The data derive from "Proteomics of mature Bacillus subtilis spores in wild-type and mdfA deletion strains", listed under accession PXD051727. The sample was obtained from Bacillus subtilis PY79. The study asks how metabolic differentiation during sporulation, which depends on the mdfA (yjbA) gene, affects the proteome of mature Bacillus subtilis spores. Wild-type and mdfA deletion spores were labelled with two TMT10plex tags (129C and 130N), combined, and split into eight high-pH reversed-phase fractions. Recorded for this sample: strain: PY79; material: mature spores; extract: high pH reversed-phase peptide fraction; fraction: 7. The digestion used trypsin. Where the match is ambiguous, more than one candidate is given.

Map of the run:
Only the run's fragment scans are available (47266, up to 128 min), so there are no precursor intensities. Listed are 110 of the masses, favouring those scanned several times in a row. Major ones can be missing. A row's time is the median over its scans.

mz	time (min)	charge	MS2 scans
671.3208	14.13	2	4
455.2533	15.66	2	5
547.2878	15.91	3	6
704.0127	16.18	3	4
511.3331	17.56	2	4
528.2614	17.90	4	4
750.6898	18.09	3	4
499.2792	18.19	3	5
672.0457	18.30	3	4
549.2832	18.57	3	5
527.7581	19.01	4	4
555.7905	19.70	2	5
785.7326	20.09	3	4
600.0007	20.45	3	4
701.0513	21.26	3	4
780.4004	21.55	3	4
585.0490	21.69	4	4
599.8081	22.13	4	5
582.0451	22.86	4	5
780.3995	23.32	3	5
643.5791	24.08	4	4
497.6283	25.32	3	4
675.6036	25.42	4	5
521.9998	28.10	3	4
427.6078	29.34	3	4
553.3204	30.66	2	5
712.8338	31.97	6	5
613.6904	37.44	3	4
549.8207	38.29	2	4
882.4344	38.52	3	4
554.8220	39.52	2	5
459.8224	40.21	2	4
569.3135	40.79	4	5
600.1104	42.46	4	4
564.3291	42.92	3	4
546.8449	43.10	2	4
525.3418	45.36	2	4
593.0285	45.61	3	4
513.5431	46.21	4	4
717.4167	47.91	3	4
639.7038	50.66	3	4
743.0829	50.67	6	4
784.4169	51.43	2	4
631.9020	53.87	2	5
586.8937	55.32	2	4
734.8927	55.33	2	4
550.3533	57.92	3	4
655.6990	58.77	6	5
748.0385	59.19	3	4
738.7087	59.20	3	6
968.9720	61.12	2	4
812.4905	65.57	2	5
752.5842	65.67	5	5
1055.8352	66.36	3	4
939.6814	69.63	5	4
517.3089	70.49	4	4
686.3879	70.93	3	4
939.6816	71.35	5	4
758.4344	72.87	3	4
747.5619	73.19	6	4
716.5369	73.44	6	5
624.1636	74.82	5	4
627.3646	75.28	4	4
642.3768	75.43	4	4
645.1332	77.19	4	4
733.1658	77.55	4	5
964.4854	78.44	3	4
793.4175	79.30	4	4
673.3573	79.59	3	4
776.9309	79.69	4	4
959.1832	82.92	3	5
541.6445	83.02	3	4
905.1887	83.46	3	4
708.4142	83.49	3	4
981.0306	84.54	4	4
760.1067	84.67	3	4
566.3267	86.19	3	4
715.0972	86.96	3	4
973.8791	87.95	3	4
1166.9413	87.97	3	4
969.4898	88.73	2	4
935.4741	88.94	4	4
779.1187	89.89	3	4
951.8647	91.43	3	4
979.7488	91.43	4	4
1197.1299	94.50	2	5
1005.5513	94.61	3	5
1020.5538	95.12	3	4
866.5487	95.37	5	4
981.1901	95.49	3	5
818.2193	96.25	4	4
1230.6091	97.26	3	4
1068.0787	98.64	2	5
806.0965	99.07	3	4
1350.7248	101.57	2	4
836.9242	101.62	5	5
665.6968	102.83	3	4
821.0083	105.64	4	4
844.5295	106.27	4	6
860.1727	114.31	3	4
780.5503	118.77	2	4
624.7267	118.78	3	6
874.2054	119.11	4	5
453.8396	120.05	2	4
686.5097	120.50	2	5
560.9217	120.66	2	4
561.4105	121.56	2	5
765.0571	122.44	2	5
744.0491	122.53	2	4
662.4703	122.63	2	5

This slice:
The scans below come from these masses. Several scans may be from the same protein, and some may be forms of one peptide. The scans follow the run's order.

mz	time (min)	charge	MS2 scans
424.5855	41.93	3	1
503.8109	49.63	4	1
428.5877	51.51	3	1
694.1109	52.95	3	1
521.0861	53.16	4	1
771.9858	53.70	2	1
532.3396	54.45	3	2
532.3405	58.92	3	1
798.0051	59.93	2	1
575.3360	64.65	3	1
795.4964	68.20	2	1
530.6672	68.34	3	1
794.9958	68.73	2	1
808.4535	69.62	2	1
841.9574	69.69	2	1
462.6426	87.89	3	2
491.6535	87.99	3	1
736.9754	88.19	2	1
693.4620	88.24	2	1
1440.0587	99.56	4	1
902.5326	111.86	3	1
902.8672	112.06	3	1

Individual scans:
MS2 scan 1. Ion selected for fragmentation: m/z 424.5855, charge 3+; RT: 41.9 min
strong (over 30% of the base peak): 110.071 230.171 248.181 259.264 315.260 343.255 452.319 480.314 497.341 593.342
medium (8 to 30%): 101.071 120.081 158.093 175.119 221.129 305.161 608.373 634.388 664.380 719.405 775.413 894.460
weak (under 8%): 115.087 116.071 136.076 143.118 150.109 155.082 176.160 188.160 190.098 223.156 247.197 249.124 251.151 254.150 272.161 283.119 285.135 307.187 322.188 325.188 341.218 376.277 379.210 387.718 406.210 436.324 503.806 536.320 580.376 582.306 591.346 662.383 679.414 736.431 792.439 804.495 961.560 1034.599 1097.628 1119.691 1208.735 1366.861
Peak assignments: imm(Q) = 101.07, imm(H) = 110.07, imm(F) = 120.08, y(1)-NH3+ = 158.09, y(1)+ = 175.12, internal-TF-CO = 221.13, tag ion = 230.17, internal-TF = 249.12, internal-GLT-H2O = 254.15, internal-GLT = 272.16, y(2)-NH3+ = 305.16, a(1)+ = 315.26, y(2)+ = 322.19, b(1)+ = 343.26, y(7)-H2O++ = 387.72, y(3)-NH3+ = 406.21, a(2)+ = 452.32, b(2)+ = 480.31, y(4)+ = 536.32, a(3)+ = 580.38, b(3)-NH3+ = 591.35, y(5)+ = 593.34, b(3)+ = 608.37, b(4)-NH3+ = 662.38, y(6)+ = 664.38, b(4)+ = 679.41, b(5)-NH3+ = 719.41, b(5)+ = 736.43, y(7)-NH3+ = 775.41, y(7)+ = 792.44, b(8)+ = 1097.63
Leading candidate: [TMT6plex]-LHQAGLTFR, near certain
Source protein: Uncharacterized glycosyltransferase YfnE (yfnE, O06483)

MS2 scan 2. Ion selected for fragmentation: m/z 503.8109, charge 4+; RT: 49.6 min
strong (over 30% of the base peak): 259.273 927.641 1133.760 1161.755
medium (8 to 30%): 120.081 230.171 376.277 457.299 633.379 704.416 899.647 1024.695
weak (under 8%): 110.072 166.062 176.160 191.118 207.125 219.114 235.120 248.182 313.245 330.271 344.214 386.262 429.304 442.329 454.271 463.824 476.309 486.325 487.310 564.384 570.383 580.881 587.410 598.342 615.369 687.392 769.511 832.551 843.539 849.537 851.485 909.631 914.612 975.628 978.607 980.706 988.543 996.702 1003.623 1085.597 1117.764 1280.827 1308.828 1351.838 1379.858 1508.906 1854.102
Peak assignments: imm(H) = 110.07, imm(F) = 120.08, internal-FA-CO = 191.12, internal-PH-CO = 207.13, internal-FA = 219.11, tag ion = 230.17, internal-PH = 235.12, b(1)+ = 344.21, y(1)+ = 376.28, a(2)+ = 429.30, b(2)+ = 457.30, y(2)-H2O+ = 486.33, y(2)-NH3+ = 487.31, b(3)+ = 570.38, y(3)-H2O+ = 615.37, y(3)+ = 633.38, y(4)-NH3+ = 687.39, y(4)+ = 704.42, y(5)+ = 851.49, a(4)+ = 899.65, b(4)-H2O+ = 909.63, b(4)+ = 927.64, y(6)+ = 988.54, a(5)+ = 996.70, b(5)+ = 1024.70, y(7)+ = 1085.60, a(6)+ = 1133.76, b(6)+ = 1161.76, a(7)+ = 1280.83, b(7)+ = 1308.83, b(8)+ = 1379.86, b(9)+ = 1508.91
Leading candidate: [TMT6plex]-NILK[TMT6plex]PHFAEQK[TMT6plex], near certain
Source protein: L-lactate dehydrogenase (ldh, P13714)

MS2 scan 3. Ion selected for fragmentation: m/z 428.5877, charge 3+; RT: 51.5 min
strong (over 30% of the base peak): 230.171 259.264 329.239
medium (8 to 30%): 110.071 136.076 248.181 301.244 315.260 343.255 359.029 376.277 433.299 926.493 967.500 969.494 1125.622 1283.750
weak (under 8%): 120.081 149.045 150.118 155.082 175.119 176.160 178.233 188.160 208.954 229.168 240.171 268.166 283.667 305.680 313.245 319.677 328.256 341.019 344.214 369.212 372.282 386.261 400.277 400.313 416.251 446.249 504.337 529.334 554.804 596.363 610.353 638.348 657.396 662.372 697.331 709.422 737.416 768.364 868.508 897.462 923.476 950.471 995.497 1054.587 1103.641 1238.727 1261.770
Peak assignments: nothing assigned
Leading candidate: none found

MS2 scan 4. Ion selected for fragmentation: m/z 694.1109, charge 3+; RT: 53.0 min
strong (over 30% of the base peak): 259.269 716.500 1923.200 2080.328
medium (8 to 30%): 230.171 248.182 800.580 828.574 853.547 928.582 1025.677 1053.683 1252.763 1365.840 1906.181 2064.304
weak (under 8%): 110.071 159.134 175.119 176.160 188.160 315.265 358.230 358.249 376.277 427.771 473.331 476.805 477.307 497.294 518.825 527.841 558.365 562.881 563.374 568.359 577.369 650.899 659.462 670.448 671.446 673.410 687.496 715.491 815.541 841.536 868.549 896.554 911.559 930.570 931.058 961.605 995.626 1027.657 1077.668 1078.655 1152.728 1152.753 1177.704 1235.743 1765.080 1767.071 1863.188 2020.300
Peak assignments: y(1)+ = 175.12, tag ion = 230.17, b(1)+ = 358.23, b(2)++ = 358.25, a(2)+ = 687.50, b(2)+ = 715.49, y(4)+ = 716.50, a(3)+ = 800.58, b(3)+ = 828.57, y(11)-NH3++ = 853.55, y(6)-NH3+ = 911.56, y(6)+ = 928.58, y(7)+ = 1027.66, b(5)+ = 1053.68, b(6)+ = 1152.75, y(9)-NH3+ = 1235.74, y(9)+ = 1252.76, y(10)+ = 1365.84, precursor+ = 2080.33
Leading candidate: [TMT6plex]-QK[TMT6plex]LPQVPDALK[TMT6plex]R, near certain
Source protein: Uncharacterized protein YfhD (yfhD, O31572)

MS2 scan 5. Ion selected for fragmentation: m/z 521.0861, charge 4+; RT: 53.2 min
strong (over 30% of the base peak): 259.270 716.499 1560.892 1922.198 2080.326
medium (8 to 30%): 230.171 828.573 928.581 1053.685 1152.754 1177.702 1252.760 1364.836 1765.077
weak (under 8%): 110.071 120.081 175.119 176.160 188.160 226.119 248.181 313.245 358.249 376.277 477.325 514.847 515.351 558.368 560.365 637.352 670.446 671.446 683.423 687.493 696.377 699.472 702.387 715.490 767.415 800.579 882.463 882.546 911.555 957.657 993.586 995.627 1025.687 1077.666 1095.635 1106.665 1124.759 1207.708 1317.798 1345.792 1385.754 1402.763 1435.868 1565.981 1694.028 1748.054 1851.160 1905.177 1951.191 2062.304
Peak assignments: y(1)+ = 175.12, tag ion = 230.17, b(2)++ = 358.25, y(2)-NH3+ = 515.35, y(10)++ = 683.42, a(2)+ = 687.49, y(4)-NH3+ = 699.47, b(2)+ = 715.49, y(4)+ = 716.50, a(3)+ = 800.58, b(3)+ = 828.57, y(6)-NH3+ = 911.56, y(6)+ = 928.58, a(5)+ = 1025.69, b(5)+ = 1053.69, a(6)+ = 1124.76, b(6)+ = 1152.75, y(9)+ = 1252.76, b(8)+ = 1364.84, b(9)+ = 1435.87, precursor+ = 2080.33
Leading candidate: [TMT6plex]-QK[TMT6plex]LPQVPDALK[TMT6plex]R selected as M+1, near certain
Source protein: Uncharacterized protein YfhD (yfhD, O31572)

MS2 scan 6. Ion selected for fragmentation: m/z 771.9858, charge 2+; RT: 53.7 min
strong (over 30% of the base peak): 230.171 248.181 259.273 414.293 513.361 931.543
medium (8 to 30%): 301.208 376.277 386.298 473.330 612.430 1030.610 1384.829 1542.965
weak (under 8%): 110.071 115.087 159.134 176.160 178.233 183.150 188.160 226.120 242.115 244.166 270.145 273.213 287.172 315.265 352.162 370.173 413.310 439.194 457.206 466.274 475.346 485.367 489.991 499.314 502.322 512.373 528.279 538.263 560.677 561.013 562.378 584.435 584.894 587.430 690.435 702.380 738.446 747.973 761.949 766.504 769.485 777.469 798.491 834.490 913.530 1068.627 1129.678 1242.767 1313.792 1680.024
Peak assignments: tag ion = 230.17, internal-PGS = 242.12, a(1)+ = 273.21, b(1)+ = 301.21, internal-PGSQ = 370.17, y(1)+ = 376.28, a(2)+ = 386.30, b(2)+ = 414.29, internal-PGSQS = 457.21, y(7)++ = 466.27, y(2)+ = 475.35, a(3)+ = 485.37, b(3)+ = 513.36, y(3)+ = 562.38, a(4)+ = 584.44, b(4)+ = 612.43, y(4)+ = 690.44, b(6)+ = 766.50, y(5)+ = 777.47, y(6)+ = 834.49, y(7)-H2O+ = 913.53, y(7)+ = 931.54, y(8)+ = 1030.61, b(9)+ = 1068.63, y(9)+ = 1129.68, y(10)+ = 1242.77, precursor+ = 1542.97
Leading candidate: [TMT6plex]-AIVVPGSQSVK[TMT6plex], near certain
Source protein: 3-isopropylmalate dehydratase large subunit (leuC, P80858)

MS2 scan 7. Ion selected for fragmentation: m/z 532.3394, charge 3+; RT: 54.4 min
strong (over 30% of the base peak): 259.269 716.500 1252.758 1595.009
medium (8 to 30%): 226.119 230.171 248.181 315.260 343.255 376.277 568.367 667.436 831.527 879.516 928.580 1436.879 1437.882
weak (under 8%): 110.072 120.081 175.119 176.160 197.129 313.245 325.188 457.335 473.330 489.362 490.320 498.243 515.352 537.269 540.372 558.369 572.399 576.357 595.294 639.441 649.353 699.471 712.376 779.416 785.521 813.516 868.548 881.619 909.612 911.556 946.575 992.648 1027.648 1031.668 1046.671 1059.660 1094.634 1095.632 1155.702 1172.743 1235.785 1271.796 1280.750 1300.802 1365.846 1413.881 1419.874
Relative to scan 4, the neutral mass is about 485.31 Da lighter. The peaks in common include scan 4's y(1)+, y(4)+, y(6)+, y(7)+ and y(9)+. Moved by the same mass: that scan's b(3)+ to 343.26 (b(1)+ here), b(5)+ to 568.37 (b(3)+ here), b(6)+ to 667.44 (b(4)+ here).
Peak assignments: y(1)+ = 175.12, internal-VP = 197.13, internal-PQ = 226.12, tag ion = 230.17, a(1)+ = 315.26, internal-PQV = 325.19, b(1)+ = 343.26, y(2)-NH3+ = 515.35, internal-PQVPD = 537.27, a(3)+ = 540.37, b(3)+ = 568.37, a(4)+ = 639.44, b(4)+ = 667.44, y(4)-NH3+ = 699.47, y(4)+ = 716.50, y(5)-H2O+ = 813.52, y(5)+ = 831.53, b(6)+ = 879.52, y(6)-NH3+ = 911.56, y(6)+ = 928.58, y(7)+ = 1027.65, y(8)+ = 1155.70, y(9)+ = 1252.76, precursor+ = 1595.01
Leading candidate: [TMT6plex]-LPQVPDALK[TMT6plex]R, near certain
Source protein: Uncharacterized protein YfhD (yfhD, O31572)

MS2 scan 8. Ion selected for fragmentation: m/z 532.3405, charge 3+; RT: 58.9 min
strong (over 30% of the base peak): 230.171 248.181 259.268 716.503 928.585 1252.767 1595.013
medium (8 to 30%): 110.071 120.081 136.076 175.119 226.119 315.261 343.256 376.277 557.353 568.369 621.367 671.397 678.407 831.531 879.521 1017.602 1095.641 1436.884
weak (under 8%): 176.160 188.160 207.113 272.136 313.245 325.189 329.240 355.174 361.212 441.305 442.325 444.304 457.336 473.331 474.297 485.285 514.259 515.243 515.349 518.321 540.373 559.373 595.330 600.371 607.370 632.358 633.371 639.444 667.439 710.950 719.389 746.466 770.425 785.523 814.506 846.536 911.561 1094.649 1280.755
The same precursor as scan 7, but 5 min later. Shared peaks include that scan's b(3)+, b(4)+, b(6)+, y(1)+, y(4)+, y(5)+, y(6)+ and y(9)+.
Peak assignments: y(1)+ = 175.12, tag ion = 230.17, a(1)+ = 315.26, internal-PQV = 325.19, b(1)+ = 343.26, a(3)+ = 540.37, b(3)+ = 568.37, a(4)+ = 639.44, b(4)+ = 667.44, b(9)++ = 710.95, y(4)+ = 716.50, y(5)-NH3+ = 814.51, y(5)+ = 831.53, b(6)+ = 879.52, y(6)-NH3+ = 911.56, y(6)+ = 928.59, y(9)+ = 1252.77, precursor+ = 1595.01
Leading candidate: [TMT6plex]-LPQVPDALK[TMT6plex]R, near certain
Source protein: Uncharacterized protein YfhD (yfhD, O31572)

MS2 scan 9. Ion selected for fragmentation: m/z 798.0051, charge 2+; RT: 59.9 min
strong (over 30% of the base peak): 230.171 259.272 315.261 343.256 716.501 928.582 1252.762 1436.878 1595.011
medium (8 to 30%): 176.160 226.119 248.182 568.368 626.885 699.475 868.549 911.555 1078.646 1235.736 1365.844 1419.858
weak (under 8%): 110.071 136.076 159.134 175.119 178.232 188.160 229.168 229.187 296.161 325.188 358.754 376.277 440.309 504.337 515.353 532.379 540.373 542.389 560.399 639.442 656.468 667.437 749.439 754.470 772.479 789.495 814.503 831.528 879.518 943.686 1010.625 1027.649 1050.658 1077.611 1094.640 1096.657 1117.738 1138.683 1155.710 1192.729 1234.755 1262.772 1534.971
The same neutral mass as scan 7, at another charge, but 6 min later. The peaks in common include that scan's b(6)+, y(1)+, y(4)+, y(5)+, y(6)+, y(7)+, y(8)+ and y(9)+.
Peak assignments: y(1)+ = 175.12, internal-PQ = 226.12, tag ion = 230.17, a(1)+ = 315.26, internal-PQV = 325.19, b(1)+ = 343.26, b(2)+ = 440.31, y(2)-NH3+ = 515.35, y(2)+ = 532.38, a(3)+ = 540.37, internal-ALK[TMT6plex] = 542.39, b(3)+ = 568.37, y(9)++ = 626.89, a(4)+ = 639.44, b(4)+ = 667.44, y(4)-NH3+ = 699.48, y(4)+ = 716.50, internal-PDALK[TMT6plex] = 754.47, precursor-NH3++ = 789.50, y(5)-NH3+ = 814.50, y(5)+ = 831.53, b(6)+ = 879.52, y(6)-NH3+ = 911.56, y(6)+ = 928.58, y(7)-NH3+ = 1010.63, y(7)+ = 1027.65, y(8)-NH3+ = 1138.68, y(8)+ = 1155.71, y(9)-H2O+ = 1234.76, y(9)-NH3+ = 1235.74, y(9)+ = 1252.76, precursor+ = 1595.01
Leading candidate: [TMT6plex]-LPQVPDALK[TMT6plex]R, near certain
Source protein: Uncharacterized protein YfhD (yfhD, O31572)

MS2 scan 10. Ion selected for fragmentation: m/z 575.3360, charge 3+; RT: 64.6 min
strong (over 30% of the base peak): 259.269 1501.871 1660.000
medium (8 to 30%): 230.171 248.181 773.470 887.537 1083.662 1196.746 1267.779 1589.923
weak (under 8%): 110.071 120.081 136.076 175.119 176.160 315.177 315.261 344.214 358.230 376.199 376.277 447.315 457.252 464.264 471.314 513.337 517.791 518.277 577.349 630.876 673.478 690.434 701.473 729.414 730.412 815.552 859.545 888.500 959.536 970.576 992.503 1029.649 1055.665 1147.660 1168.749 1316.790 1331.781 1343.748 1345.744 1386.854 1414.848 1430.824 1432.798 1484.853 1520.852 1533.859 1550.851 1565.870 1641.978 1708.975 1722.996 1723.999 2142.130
Peak assignments: imm(F) = 120.08, y(1)+ = 175.12, tag ion = 230.17, b(1)+ = 344.21, y(3)-NH3+ = 376.20, y(4)+ = 464.26, b(5)++ = 517.79, y(5)+ = 577.35, b(7)++ = 630.88, a(2)+ = 673.48, y(6)+ = 690.43, b(2)+ = 701.47, y(7)-CH4SO+ = 773.47, a(4)+ = 859.55, b(4)+ = 887.54, y(8)-CH4SO+ = 888.50, y(9)-CH4SO+ = 959.54, b(5)-CH4SO+ = 970.58, b(6)-CH4SO+ = 1083.66, b(6)+ = 1147.66, b(7)-CH4SO+ = 1196.75, b(8)-CH4SO+ = 1267.78, y(10)-CH4SO+ = 1316.79, b(8)+ = 1331.78, b(9)-CH4SO+ = 1414.85, precursor+ = 1724.00
Leading candidate: [TMT6plex]-NK[TMT6plex]ADM[Oxidation]LLAFAR, very likely
Source protein: Putative adenine deaminase YerA (yerA, O34909)

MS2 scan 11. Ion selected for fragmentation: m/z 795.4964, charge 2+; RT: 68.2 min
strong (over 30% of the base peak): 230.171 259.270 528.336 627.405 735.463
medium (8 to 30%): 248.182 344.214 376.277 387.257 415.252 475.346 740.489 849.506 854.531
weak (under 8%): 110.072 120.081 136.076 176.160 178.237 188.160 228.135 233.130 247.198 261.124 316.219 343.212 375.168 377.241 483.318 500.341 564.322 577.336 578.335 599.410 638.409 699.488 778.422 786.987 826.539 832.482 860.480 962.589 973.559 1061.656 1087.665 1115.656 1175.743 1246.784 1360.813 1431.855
Peak assignments: imm(Y) = 136.08, internal-LN = 228.14, tag ion = 230.17, internal-PY-CO = 233.13, internal-PY = 261.12, a(1)+ = 316.22, b(1)+ = 344.21, internal-NPY = 375.17, y(1)+ = 376.28, a(2)+ = 387.26, b(2)+ = 415.25, y(2)+ = 475.35, a(3)+ = 500.34, b(3)+ = 528.34, a(4)+ = 599.41, b(4)+ = 627.41, y(3)+ = 638.41, y(4)+ = 735.46, b(5)+ = 740.49, a(6)+ = 826.54, y(5)-NH3+ = 832.48, y(5)+ = 849.51, b(6)+ = 854.53, y(6)+ = 962.59, y(7)+ = 1061.66
Leading candidate: [TMT6plex]-NALVLNPYVK[TMT6plex] selected as M+1, near certain
Source protein: Putative adenine deaminase YerA (yerA, O34909)

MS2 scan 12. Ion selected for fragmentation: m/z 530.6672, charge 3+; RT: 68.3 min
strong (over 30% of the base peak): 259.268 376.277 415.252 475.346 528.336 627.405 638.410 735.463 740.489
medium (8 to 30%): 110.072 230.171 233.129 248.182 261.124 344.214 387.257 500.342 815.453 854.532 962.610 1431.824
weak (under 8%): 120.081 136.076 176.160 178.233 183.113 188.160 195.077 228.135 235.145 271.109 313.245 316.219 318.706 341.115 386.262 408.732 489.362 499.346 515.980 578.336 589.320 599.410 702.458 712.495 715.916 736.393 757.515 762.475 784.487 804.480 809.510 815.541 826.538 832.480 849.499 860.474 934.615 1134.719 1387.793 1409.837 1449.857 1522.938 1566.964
Peak assignments: imm(Y) = 136.08, internal-LN = 228.14, tag ion = 230.17, internal-PY-CO = 233.13, internal-PY = 261.12, a(1)+ = 316.22, b(1)+ = 344.21, y(1)+ = 376.28, a(2)+ = 387.26, b(2)+ = 415.25, y(2)+ = 475.35, a(3)+ = 500.34, b(3)+ = 528.34, a(4)+ = 599.41, b(4)+ = 627.41, y(3)+ = 638.41, a(5)+ = 712.50, y(4)+ = 735.46, b(5)+ = 740.49, a(6)+ = 826.54, y(5)-NH3+ = 832.48, y(5)+ = 849.50, b(6)+ = 854.53
Leading candidate: [TMT6plex]-NALVLNPYVK[TMT6plex] selected as M+1, near certain
Source protein: Putative adenine deaminase YerA (yerA, O34909)

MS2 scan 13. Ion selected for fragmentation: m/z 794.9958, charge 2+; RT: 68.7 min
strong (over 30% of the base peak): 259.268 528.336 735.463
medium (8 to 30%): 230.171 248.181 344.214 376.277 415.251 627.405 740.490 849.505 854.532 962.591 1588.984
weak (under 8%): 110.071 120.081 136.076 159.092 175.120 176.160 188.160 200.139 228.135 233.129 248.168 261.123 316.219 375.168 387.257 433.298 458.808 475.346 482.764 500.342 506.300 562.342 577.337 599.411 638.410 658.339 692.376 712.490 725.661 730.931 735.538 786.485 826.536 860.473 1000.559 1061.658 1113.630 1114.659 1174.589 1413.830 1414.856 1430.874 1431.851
Peak assignments: imm(Y) = 136.08, internal-LN-CO = 200.14, internal-LN = 228.14, tag ion = 230.17, internal-PY-CO = 233.13, internal-PY = 261.12, a(1)+ = 316.22, b(1)+ = 344.21, internal-NPY = 375.17, y(1)+ = 376.28, a(2)+ = 387.26, b(2)+ = 415.25, y(2)+ = 475.35, a(3)+ = 500.34, b(3)+ = 528.34, a(4)+ = 599.41, b(4)+ = 627.41, y(3)+ = 638.41, a(5)+ = 712.49, y(4)+ = 735.46, b(5)+ = 740.49, precursor-NH3++ = 786.49, a(6)+ = 826.54, y(5)+ = 849.51, b(6)+ = 854.53, y(6)+ = 962.59, y(7)+ = 1061.66, b(8)+ = 1114.66, precursor+ = 1588.98
Leading candidate: [TMT6plex]-NALVLNPYVK[TMT6plex], near certain
Source protein: Putative adenine deaminase YerA (yerA, O34909)

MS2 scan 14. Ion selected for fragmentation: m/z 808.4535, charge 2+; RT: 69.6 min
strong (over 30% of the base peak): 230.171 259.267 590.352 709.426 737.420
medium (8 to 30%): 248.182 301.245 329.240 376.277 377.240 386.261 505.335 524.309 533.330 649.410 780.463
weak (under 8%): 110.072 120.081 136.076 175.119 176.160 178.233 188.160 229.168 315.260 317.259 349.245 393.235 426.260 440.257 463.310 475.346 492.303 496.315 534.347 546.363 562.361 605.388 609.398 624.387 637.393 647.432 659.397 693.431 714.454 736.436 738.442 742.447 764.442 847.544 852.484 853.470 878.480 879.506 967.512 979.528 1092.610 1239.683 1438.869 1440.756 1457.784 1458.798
Peak assignments: imm(F) = 120.08, tag ion = 230.17, a(1)+ = 349.25, y(1)+ = 376.28, b(1)+ = 377.24, y(2)+ = 475.35, a(2)+ = 496.32, b(2)+ = 524.31, a(3)+ = 609.40, b(3)+ = 637.39, y(4)+ = 649.41, b(4)+ = 738.44, y(5)+ = 764.44, b(5)+ = 852.48, y(6)+ = 878.48, b(6)+ = 967.51, y(7)+ = 979.53, y(8)+ = 1092.61, y(9)+ = 1239.68
Leading candidate: [TMT6plex]-FFITNN[Deamidated]SSVK[TMT6plex], very likely
Source protein: Uncharacterized glycosyltransferase YfnE (yfnE, O06483)

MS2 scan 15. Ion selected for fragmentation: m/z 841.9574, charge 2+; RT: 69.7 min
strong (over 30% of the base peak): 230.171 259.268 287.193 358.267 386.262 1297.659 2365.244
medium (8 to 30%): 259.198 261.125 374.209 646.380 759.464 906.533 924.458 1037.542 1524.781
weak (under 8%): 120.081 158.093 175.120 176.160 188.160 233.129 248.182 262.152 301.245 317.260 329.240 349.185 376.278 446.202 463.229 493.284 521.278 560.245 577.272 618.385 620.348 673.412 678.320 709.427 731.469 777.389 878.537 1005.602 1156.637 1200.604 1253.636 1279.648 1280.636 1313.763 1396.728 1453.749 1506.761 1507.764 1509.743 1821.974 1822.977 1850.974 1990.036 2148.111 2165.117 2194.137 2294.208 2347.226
Peak assignments: imm(F) = 120.08, y(1)-NH3+ = 158.09, y(1)+ = 175.12, tag ion = 230.17, internal-PY-CO = 233.13, a(1)+ = 259.20, internal-PY = 261.13, y(2)+ = 262.15, b(1)+ = 287.19, y(3)+ = 349.19, a(2)+ = 358.27, internal-PYL = 374.21, b(2)+ = 386.26, y(4)-NH3+ = 446.20, y(4)+ = 463.23, internal-PYLF = 521.28, y(5)-NH3+ = 560.25, y(5)+ = 577.27, a(4)+ = 618.39, internal-PYLFV = 620.35, b(4)+ = 646.38, y(6)+ = 678.32, a(5)+ = 731.47, b(5)+ = 759.46, y(7)+ = 777.39, a(6)+ = 878.54, b(6)+ = 906.53, y(8)+ = 924.46, b(7)+ = 1005.60, y(9)+ = 1037.54, y(10)+ = 1200.60, y(11)-H2O+ = 1279.65, y(11)-NH3+ = 1280.64, y(11)+ = 1297.66, y(12)+ = 1396.73
Leading candidate: [TMT6plex]-GVPYLFVTNNSSR, near certain
Source protein: 5'-nucleotidase YutF (yutF, O32125)

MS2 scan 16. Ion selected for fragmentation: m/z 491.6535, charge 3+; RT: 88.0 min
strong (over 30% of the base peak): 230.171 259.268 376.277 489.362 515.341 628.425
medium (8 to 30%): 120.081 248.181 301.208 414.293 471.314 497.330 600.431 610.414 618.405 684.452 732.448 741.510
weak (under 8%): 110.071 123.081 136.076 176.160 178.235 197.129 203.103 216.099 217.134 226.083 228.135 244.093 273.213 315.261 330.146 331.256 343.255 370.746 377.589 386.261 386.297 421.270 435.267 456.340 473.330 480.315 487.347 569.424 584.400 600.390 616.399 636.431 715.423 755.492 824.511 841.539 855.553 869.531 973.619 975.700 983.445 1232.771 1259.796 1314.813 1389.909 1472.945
Peak assignments: internal-NE-CO = 216.10, internal-NE-H2O = 226.08, internal-LN = 228.14, tag ion = 230.17, internal-NE = 244.09, a(1)+ = 273.21, b(1)+ = 301.21, y(1)+ = 376.28, a(2)+ = 386.30, b(2)+ = 414.29, a(3)+ = 487.35, y(2)+ = 489.36, b(3)-H2O+ = 497.33, b(3)+ = 515.34, y(3)-H2O+ = 600.39, a(4)+ = 600.43, b(4)-H2O+ = 610.41, y(3)+ = 618.41, b(4)+ = 628.43, y(4)-NH3+ = 715.42, y(4)+ = 732.45, b(5)+ = 741.51, b(6)+ = 855.55, precursor+ = 1472.95
Leading candidate: [TMT6plex]-ALTILNELK[TMT6plex], near certain
Source protein: Putative adenine deaminase YerA (yerA, O34909)

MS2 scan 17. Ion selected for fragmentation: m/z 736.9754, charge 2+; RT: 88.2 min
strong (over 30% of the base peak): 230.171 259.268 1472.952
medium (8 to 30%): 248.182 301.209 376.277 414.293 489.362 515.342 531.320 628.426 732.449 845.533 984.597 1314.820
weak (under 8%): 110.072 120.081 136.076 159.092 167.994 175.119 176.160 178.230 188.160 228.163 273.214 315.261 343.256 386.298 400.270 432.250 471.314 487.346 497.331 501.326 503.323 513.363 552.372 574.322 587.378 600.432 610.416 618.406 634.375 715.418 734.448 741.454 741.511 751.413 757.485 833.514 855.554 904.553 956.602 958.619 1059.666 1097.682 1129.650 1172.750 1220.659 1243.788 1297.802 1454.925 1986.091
Same neutral mass as scan 16, in a different charge state and at about the same time. The peaks in common include that scan's b(3)+, b(4)+, b(5)+, b(6)+, y(1)+, y(2)+, y(3)+ and y(4)+.
Peak assignments: tag ion = 230.17, a(1)+ = 273.21, b(1)+ = 301.21, y(1)+ = 376.28, a(2)+ = 386.30, b(2)+ = 414.29, a(3)+ = 487.35, y(2)+ = 489.36, b(3)-H2O+ = 497.33, b(3)+ = 515.34, a(4)+ = 600.43, b(4)-H2O+ = 610.42, y(3)+ = 618.41, b(4)+ = 628.43, y(4)-NH3+ = 715.42, y(4)+ = 732.45, b(5)+ = 741.51, y(5)+ = 845.53, b(6)+ = 855.55, a(7)+ = 956.60, y(6)+ = 958.62, b(7)+ = 984.60, y(7)+ = 1059.67, b(8)+ = 1097.68, y(8)+ = 1172.75, precursor+ = 1472.95
Leading candidate: [TMT6plex]-ALTILNELK[TMT6plex], near certain
Source protein: Putative adenine deaminase YerA (yerA, O34909)

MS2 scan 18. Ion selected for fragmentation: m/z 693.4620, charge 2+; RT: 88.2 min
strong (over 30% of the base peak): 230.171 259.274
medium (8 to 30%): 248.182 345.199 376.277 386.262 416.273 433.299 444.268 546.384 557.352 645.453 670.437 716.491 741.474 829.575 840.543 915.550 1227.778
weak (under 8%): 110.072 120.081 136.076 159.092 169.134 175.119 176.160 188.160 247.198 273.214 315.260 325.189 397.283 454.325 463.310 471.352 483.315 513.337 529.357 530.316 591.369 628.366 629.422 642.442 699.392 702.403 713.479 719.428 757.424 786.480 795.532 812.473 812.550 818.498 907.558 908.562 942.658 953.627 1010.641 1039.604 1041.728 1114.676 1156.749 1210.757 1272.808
Peak assignments: tag ion = 230.17, b(1)+ = 345.20, y(1)+ = 376.28, internal-VILA = 397.28, a(2)+ = 416.27, y(2)+ = 433.30, b(2)+ = 444.27, a(3)+ = 529.36, y(3)+ = 546.38, b(3)+ = 557.35, a(4)+ = 642.44, y(4)+ = 645.45, b(4)+ = 670.44, a(5)+ = 713.48, y(5)+ = 716.49, b(5)+ = 741.47, y(6)-NH3+ = 812.55, y(6)+ = 829.58, b(6)+ = 840.54, y(7)+ = 942.66, b(7)+ = 953.63, b(8)+ = 1010.64, y(8)+ = 1041.73
Leading candidate: [TMT6plex]-DVILAVIGK[TMT6plex], near certain
Source protein: 3-isopropylmalate dehydratase large subunit (leuC, P80858)

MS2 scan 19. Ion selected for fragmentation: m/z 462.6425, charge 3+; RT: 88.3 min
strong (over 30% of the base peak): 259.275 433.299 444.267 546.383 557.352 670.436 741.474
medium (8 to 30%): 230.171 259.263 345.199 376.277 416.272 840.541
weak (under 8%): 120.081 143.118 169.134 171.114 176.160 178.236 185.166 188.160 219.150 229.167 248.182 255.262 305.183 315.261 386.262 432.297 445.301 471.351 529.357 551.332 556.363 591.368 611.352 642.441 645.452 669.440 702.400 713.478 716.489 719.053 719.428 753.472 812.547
The same neutral mass as scan 18, at another charge and at about the same time. Recurring here: scan 18's b(4)+, b(5)+, b(6)+, y(1)+, y(2)+, y(3)+, y(4)+ and y(5)+.
Peak assignments: internal-AV-CO = 143.12, internal-AV = 171.11, tag ion = 230.17, b(1)+ = 345.20, y(1)+ = 376.28, a(2)+ = 416.27, y(2)+ = 433.30, b(2)+ = 444.27, a(3)+ = 529.36, y(3)+ = 546.38, b(3)+ = 557.35, a(4)+ = 642.44, y(4)+ = 645.45, b(4)+ = 670.44, a(5)+ = 713.48, y(5)+ = 716.49, b(5)+ = 741.47, y(6)-NH3+ = 812.55, b(6)+ = 840.54
Leading candidate: [TMT6plex]-DVILAVIGK[TMT6plex], near certain
Source protein: 3-isopropylmalate dehydratase large subunit (leuC, P80858)

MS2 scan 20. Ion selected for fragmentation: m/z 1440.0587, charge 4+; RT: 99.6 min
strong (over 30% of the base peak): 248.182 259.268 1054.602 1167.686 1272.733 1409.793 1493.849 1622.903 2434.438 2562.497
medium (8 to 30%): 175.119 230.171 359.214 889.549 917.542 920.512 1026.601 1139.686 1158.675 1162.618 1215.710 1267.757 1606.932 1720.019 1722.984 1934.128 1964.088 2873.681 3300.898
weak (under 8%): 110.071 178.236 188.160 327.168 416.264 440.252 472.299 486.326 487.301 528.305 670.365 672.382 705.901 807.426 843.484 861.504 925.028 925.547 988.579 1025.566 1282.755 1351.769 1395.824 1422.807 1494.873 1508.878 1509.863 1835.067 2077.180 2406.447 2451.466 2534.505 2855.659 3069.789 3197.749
Peak assignments: nothing assigned
Leading candidate: unknown

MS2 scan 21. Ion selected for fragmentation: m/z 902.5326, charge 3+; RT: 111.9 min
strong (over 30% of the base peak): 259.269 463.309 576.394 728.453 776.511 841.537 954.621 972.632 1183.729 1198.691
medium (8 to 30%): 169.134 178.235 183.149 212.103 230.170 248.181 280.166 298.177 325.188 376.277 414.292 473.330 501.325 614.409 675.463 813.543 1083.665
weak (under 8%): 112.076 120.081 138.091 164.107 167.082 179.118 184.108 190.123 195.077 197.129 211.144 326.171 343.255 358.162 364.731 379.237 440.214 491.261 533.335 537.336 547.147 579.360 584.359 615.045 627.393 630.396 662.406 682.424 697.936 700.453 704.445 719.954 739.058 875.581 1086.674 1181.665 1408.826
Peak assignments: internal-PV-CO = 169.13, internal-PL-CO = 183.15, internal-NP-CO = 184.11, internal-PV = 197.13, internal-PL = 211.14, internal-NP = 212.10, tag ion = 230.17, internal-PVT-H2O = 280.17, internal-PVT = 298.18, internal-PLN = 325.19, internal-DPL = 326.17, b(1)+ = 343.26, internal-LED = 358.16, y(1)+ = 376.28, b(2)+ = 414.29, internal-DPLN = 440.21, y(2)+ = 463.31, a(3)+ = 473.33, b(3)+ = 501.33, y(3)+ = 576.39, b(4)+ = 614.41, y(4)+ = 675.46, a(5)+ = 700.45, b(5)+ = 728.45, y(5)+ = 776.51, a(6)+ = 813.54, b(6)+ = 841.54, y(6)+ = 875.58, b(7)+ = 954.62, y(7)+ = 972.63, b(8)+ = 1083.67, y(8)+ = 1086.67, b(9)-NH3+ = 1181.67, y(9)+ = 1183.73, b(9)+ = 1198.69, b(11)+ = 1408.83
Leading candidate: [TMT6plex]-LASLNILEDPLNPNPVTVLSK[TMT6plex], near certain
Source protein: Putative adenine deaminase YerA (yerA, O34909)

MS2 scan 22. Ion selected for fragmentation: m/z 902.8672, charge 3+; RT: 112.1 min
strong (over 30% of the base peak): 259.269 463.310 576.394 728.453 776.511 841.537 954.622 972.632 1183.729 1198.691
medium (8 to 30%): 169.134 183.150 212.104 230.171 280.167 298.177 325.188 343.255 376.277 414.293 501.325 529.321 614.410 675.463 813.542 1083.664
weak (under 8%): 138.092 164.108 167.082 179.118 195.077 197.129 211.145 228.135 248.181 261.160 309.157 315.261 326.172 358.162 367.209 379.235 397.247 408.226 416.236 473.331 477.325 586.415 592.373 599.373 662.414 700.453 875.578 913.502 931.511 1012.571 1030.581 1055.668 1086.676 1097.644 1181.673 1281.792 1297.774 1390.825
Peak assignments: internal-PV-CO = 169.13, internal-PL-CO = 183.15, internal-PV = 197.13, internal-PL = 211.15, internal-NP = 212.10, internal-LN = 228.14, tag ion = 230.17, internal-PVT-H2O = 280.17, internal-PVT = 298.18, internal-PNP = 309.16, a(1)+ = 315.26, internal-PLN = 325.19, internal-DPL = 326.17, b(1)+ = 343.26, internal-LED = 358.16, y(1)+ = 376.28, internal-PVTV = 397.25, internal-PNPV = 408.23, b(2)+ = 414.29, y(2)+ = 463.31, a(3)+ = 473.33, b(3)+ = 501.33, y(3)+ = 576.39, a(4)+ = 586.42, y(9)++ = 592.37, b(4)+ = 614.41, y(4)+ = 675.46, b(5)+ = 728.45, y(5)+ = 776.51, a(6)+ = 813.54, b(6)+ = 841.54, y(6)+ = 875.58, b(7)+ = 954.62, y(7)+ = 972.63, a(8)+ = 1055.67, b(8)+ = 1083.66, y(8)+ = 1086.68, b(9)-NH3+ = 1181.67, y(9)+ = 1183.73, b(9)+ = 1198.69, y(10)+ = 1297.77, b(11)-H2O+ = 1390.83
Leading candidate: [TMT6plex]-LASLNILEDPLNPNPVTVLSK[TMT6plex] selected as M+1, near certain
Source protein: Putative adenine deaminase YerA (yerA, O34909)

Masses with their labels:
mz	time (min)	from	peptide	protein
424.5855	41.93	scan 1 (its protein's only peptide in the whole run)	[TMT6plex]-LHQAGLTFR	yfnE (rests on one peptide)
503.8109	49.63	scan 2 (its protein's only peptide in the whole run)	[TMT6plex]-NILK[TMT6plex]PHFAEQK[TMT6plex]	ldh (rests on one peptide)
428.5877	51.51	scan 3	unassigned	-
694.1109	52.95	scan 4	[TMT6plex]-QK[TMT6plex]LPQVPDALK[TMT6plex]R	yfhD
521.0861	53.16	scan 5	[TMT6plex]-QK[TMT6plex]LPQVPDALK[TMT6plex]R selected as M+1	yfhD
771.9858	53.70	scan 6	[TMT6plex]-AIVVPGSQSVK[TMT6plex]	leuC
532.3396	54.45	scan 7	[TMT6plex]-LPQVPDALK[TMT6plex]R	yfhD
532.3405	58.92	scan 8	[TMT6plex]-LPQVPDALK[TMT6plex]R	yfhD
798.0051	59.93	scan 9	[TMT6plex]-LPQVPDALK[TMT6plex]R	yfhD
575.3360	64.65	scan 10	[TMT6plex]-NK[TMT6plex]ADM[Oxidation]LLAFAR	yerA
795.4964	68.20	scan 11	[TMT6plex]-NALVLNPYVK[TMT6plex] selected as M+1	yerA
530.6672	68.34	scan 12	[TMT6plex]-NALVLNPYVK[TMT6plex] selected as M+1	yerA
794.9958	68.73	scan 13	[TMT6plex]-NALVLNPYVK[TMT6plex]	yerA
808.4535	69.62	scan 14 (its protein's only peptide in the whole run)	[TMT6plex]-FFITNN[Deamidated]SSVK[TMT6plex]	yfnE (rests on one peptide)
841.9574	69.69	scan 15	[TMT6plex]-GVPYLFVTNNSSR	yutF
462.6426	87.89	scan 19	[TMT6plex]-DVILAVIGK[TMT6plex]	leuC
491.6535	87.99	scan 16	[TMT6plex]-ALTILNELK[TMT6plex]	yerA
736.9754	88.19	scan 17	[TMT6plex]-ALTILNELK[TMT6plex]	yerA
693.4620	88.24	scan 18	[TMT6plex]-DVILAVIGK[TMT6plex]	leuC
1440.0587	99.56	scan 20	unassigned	-
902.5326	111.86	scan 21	[TMT6plex]-LASLNILEDPLNPNPVTVLSK[TMT6plex]	yerA
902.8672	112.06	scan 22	[TMT6plex]-LASLNILEDPLNPNPVTVLSK[TMT6plex] selected as M+1	yerA

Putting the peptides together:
- Scans 1 and 14: 2 peptides of Uncharacterized glycosyltransferase YfnE (yfnE, O06483). These scans cover residues 199-208 and 236-244 of its 392 residues.
- Scans 4, 5, 7, 8 and 9: 2 peptides of Uncharacterized protein YfhD (yfhD, O31572). These scans cover residues 15-26 of its 63 residues.
- Scans 6, 18 and 19: 2 peptides of 3-isopropylmalate dehydratase large subunit (leuC, P80858). These scans cover residues 182-190 and 373-383 of its 472 residues.
- Scans 10, 11, 12, 13, 16, 17, 21 and 22: 4 peptides of Putative adenine deaminase YerA (yerA, O34909). These scans cover residues 32-41, 127-135, 338-358 and 476-486 of its 580 residues.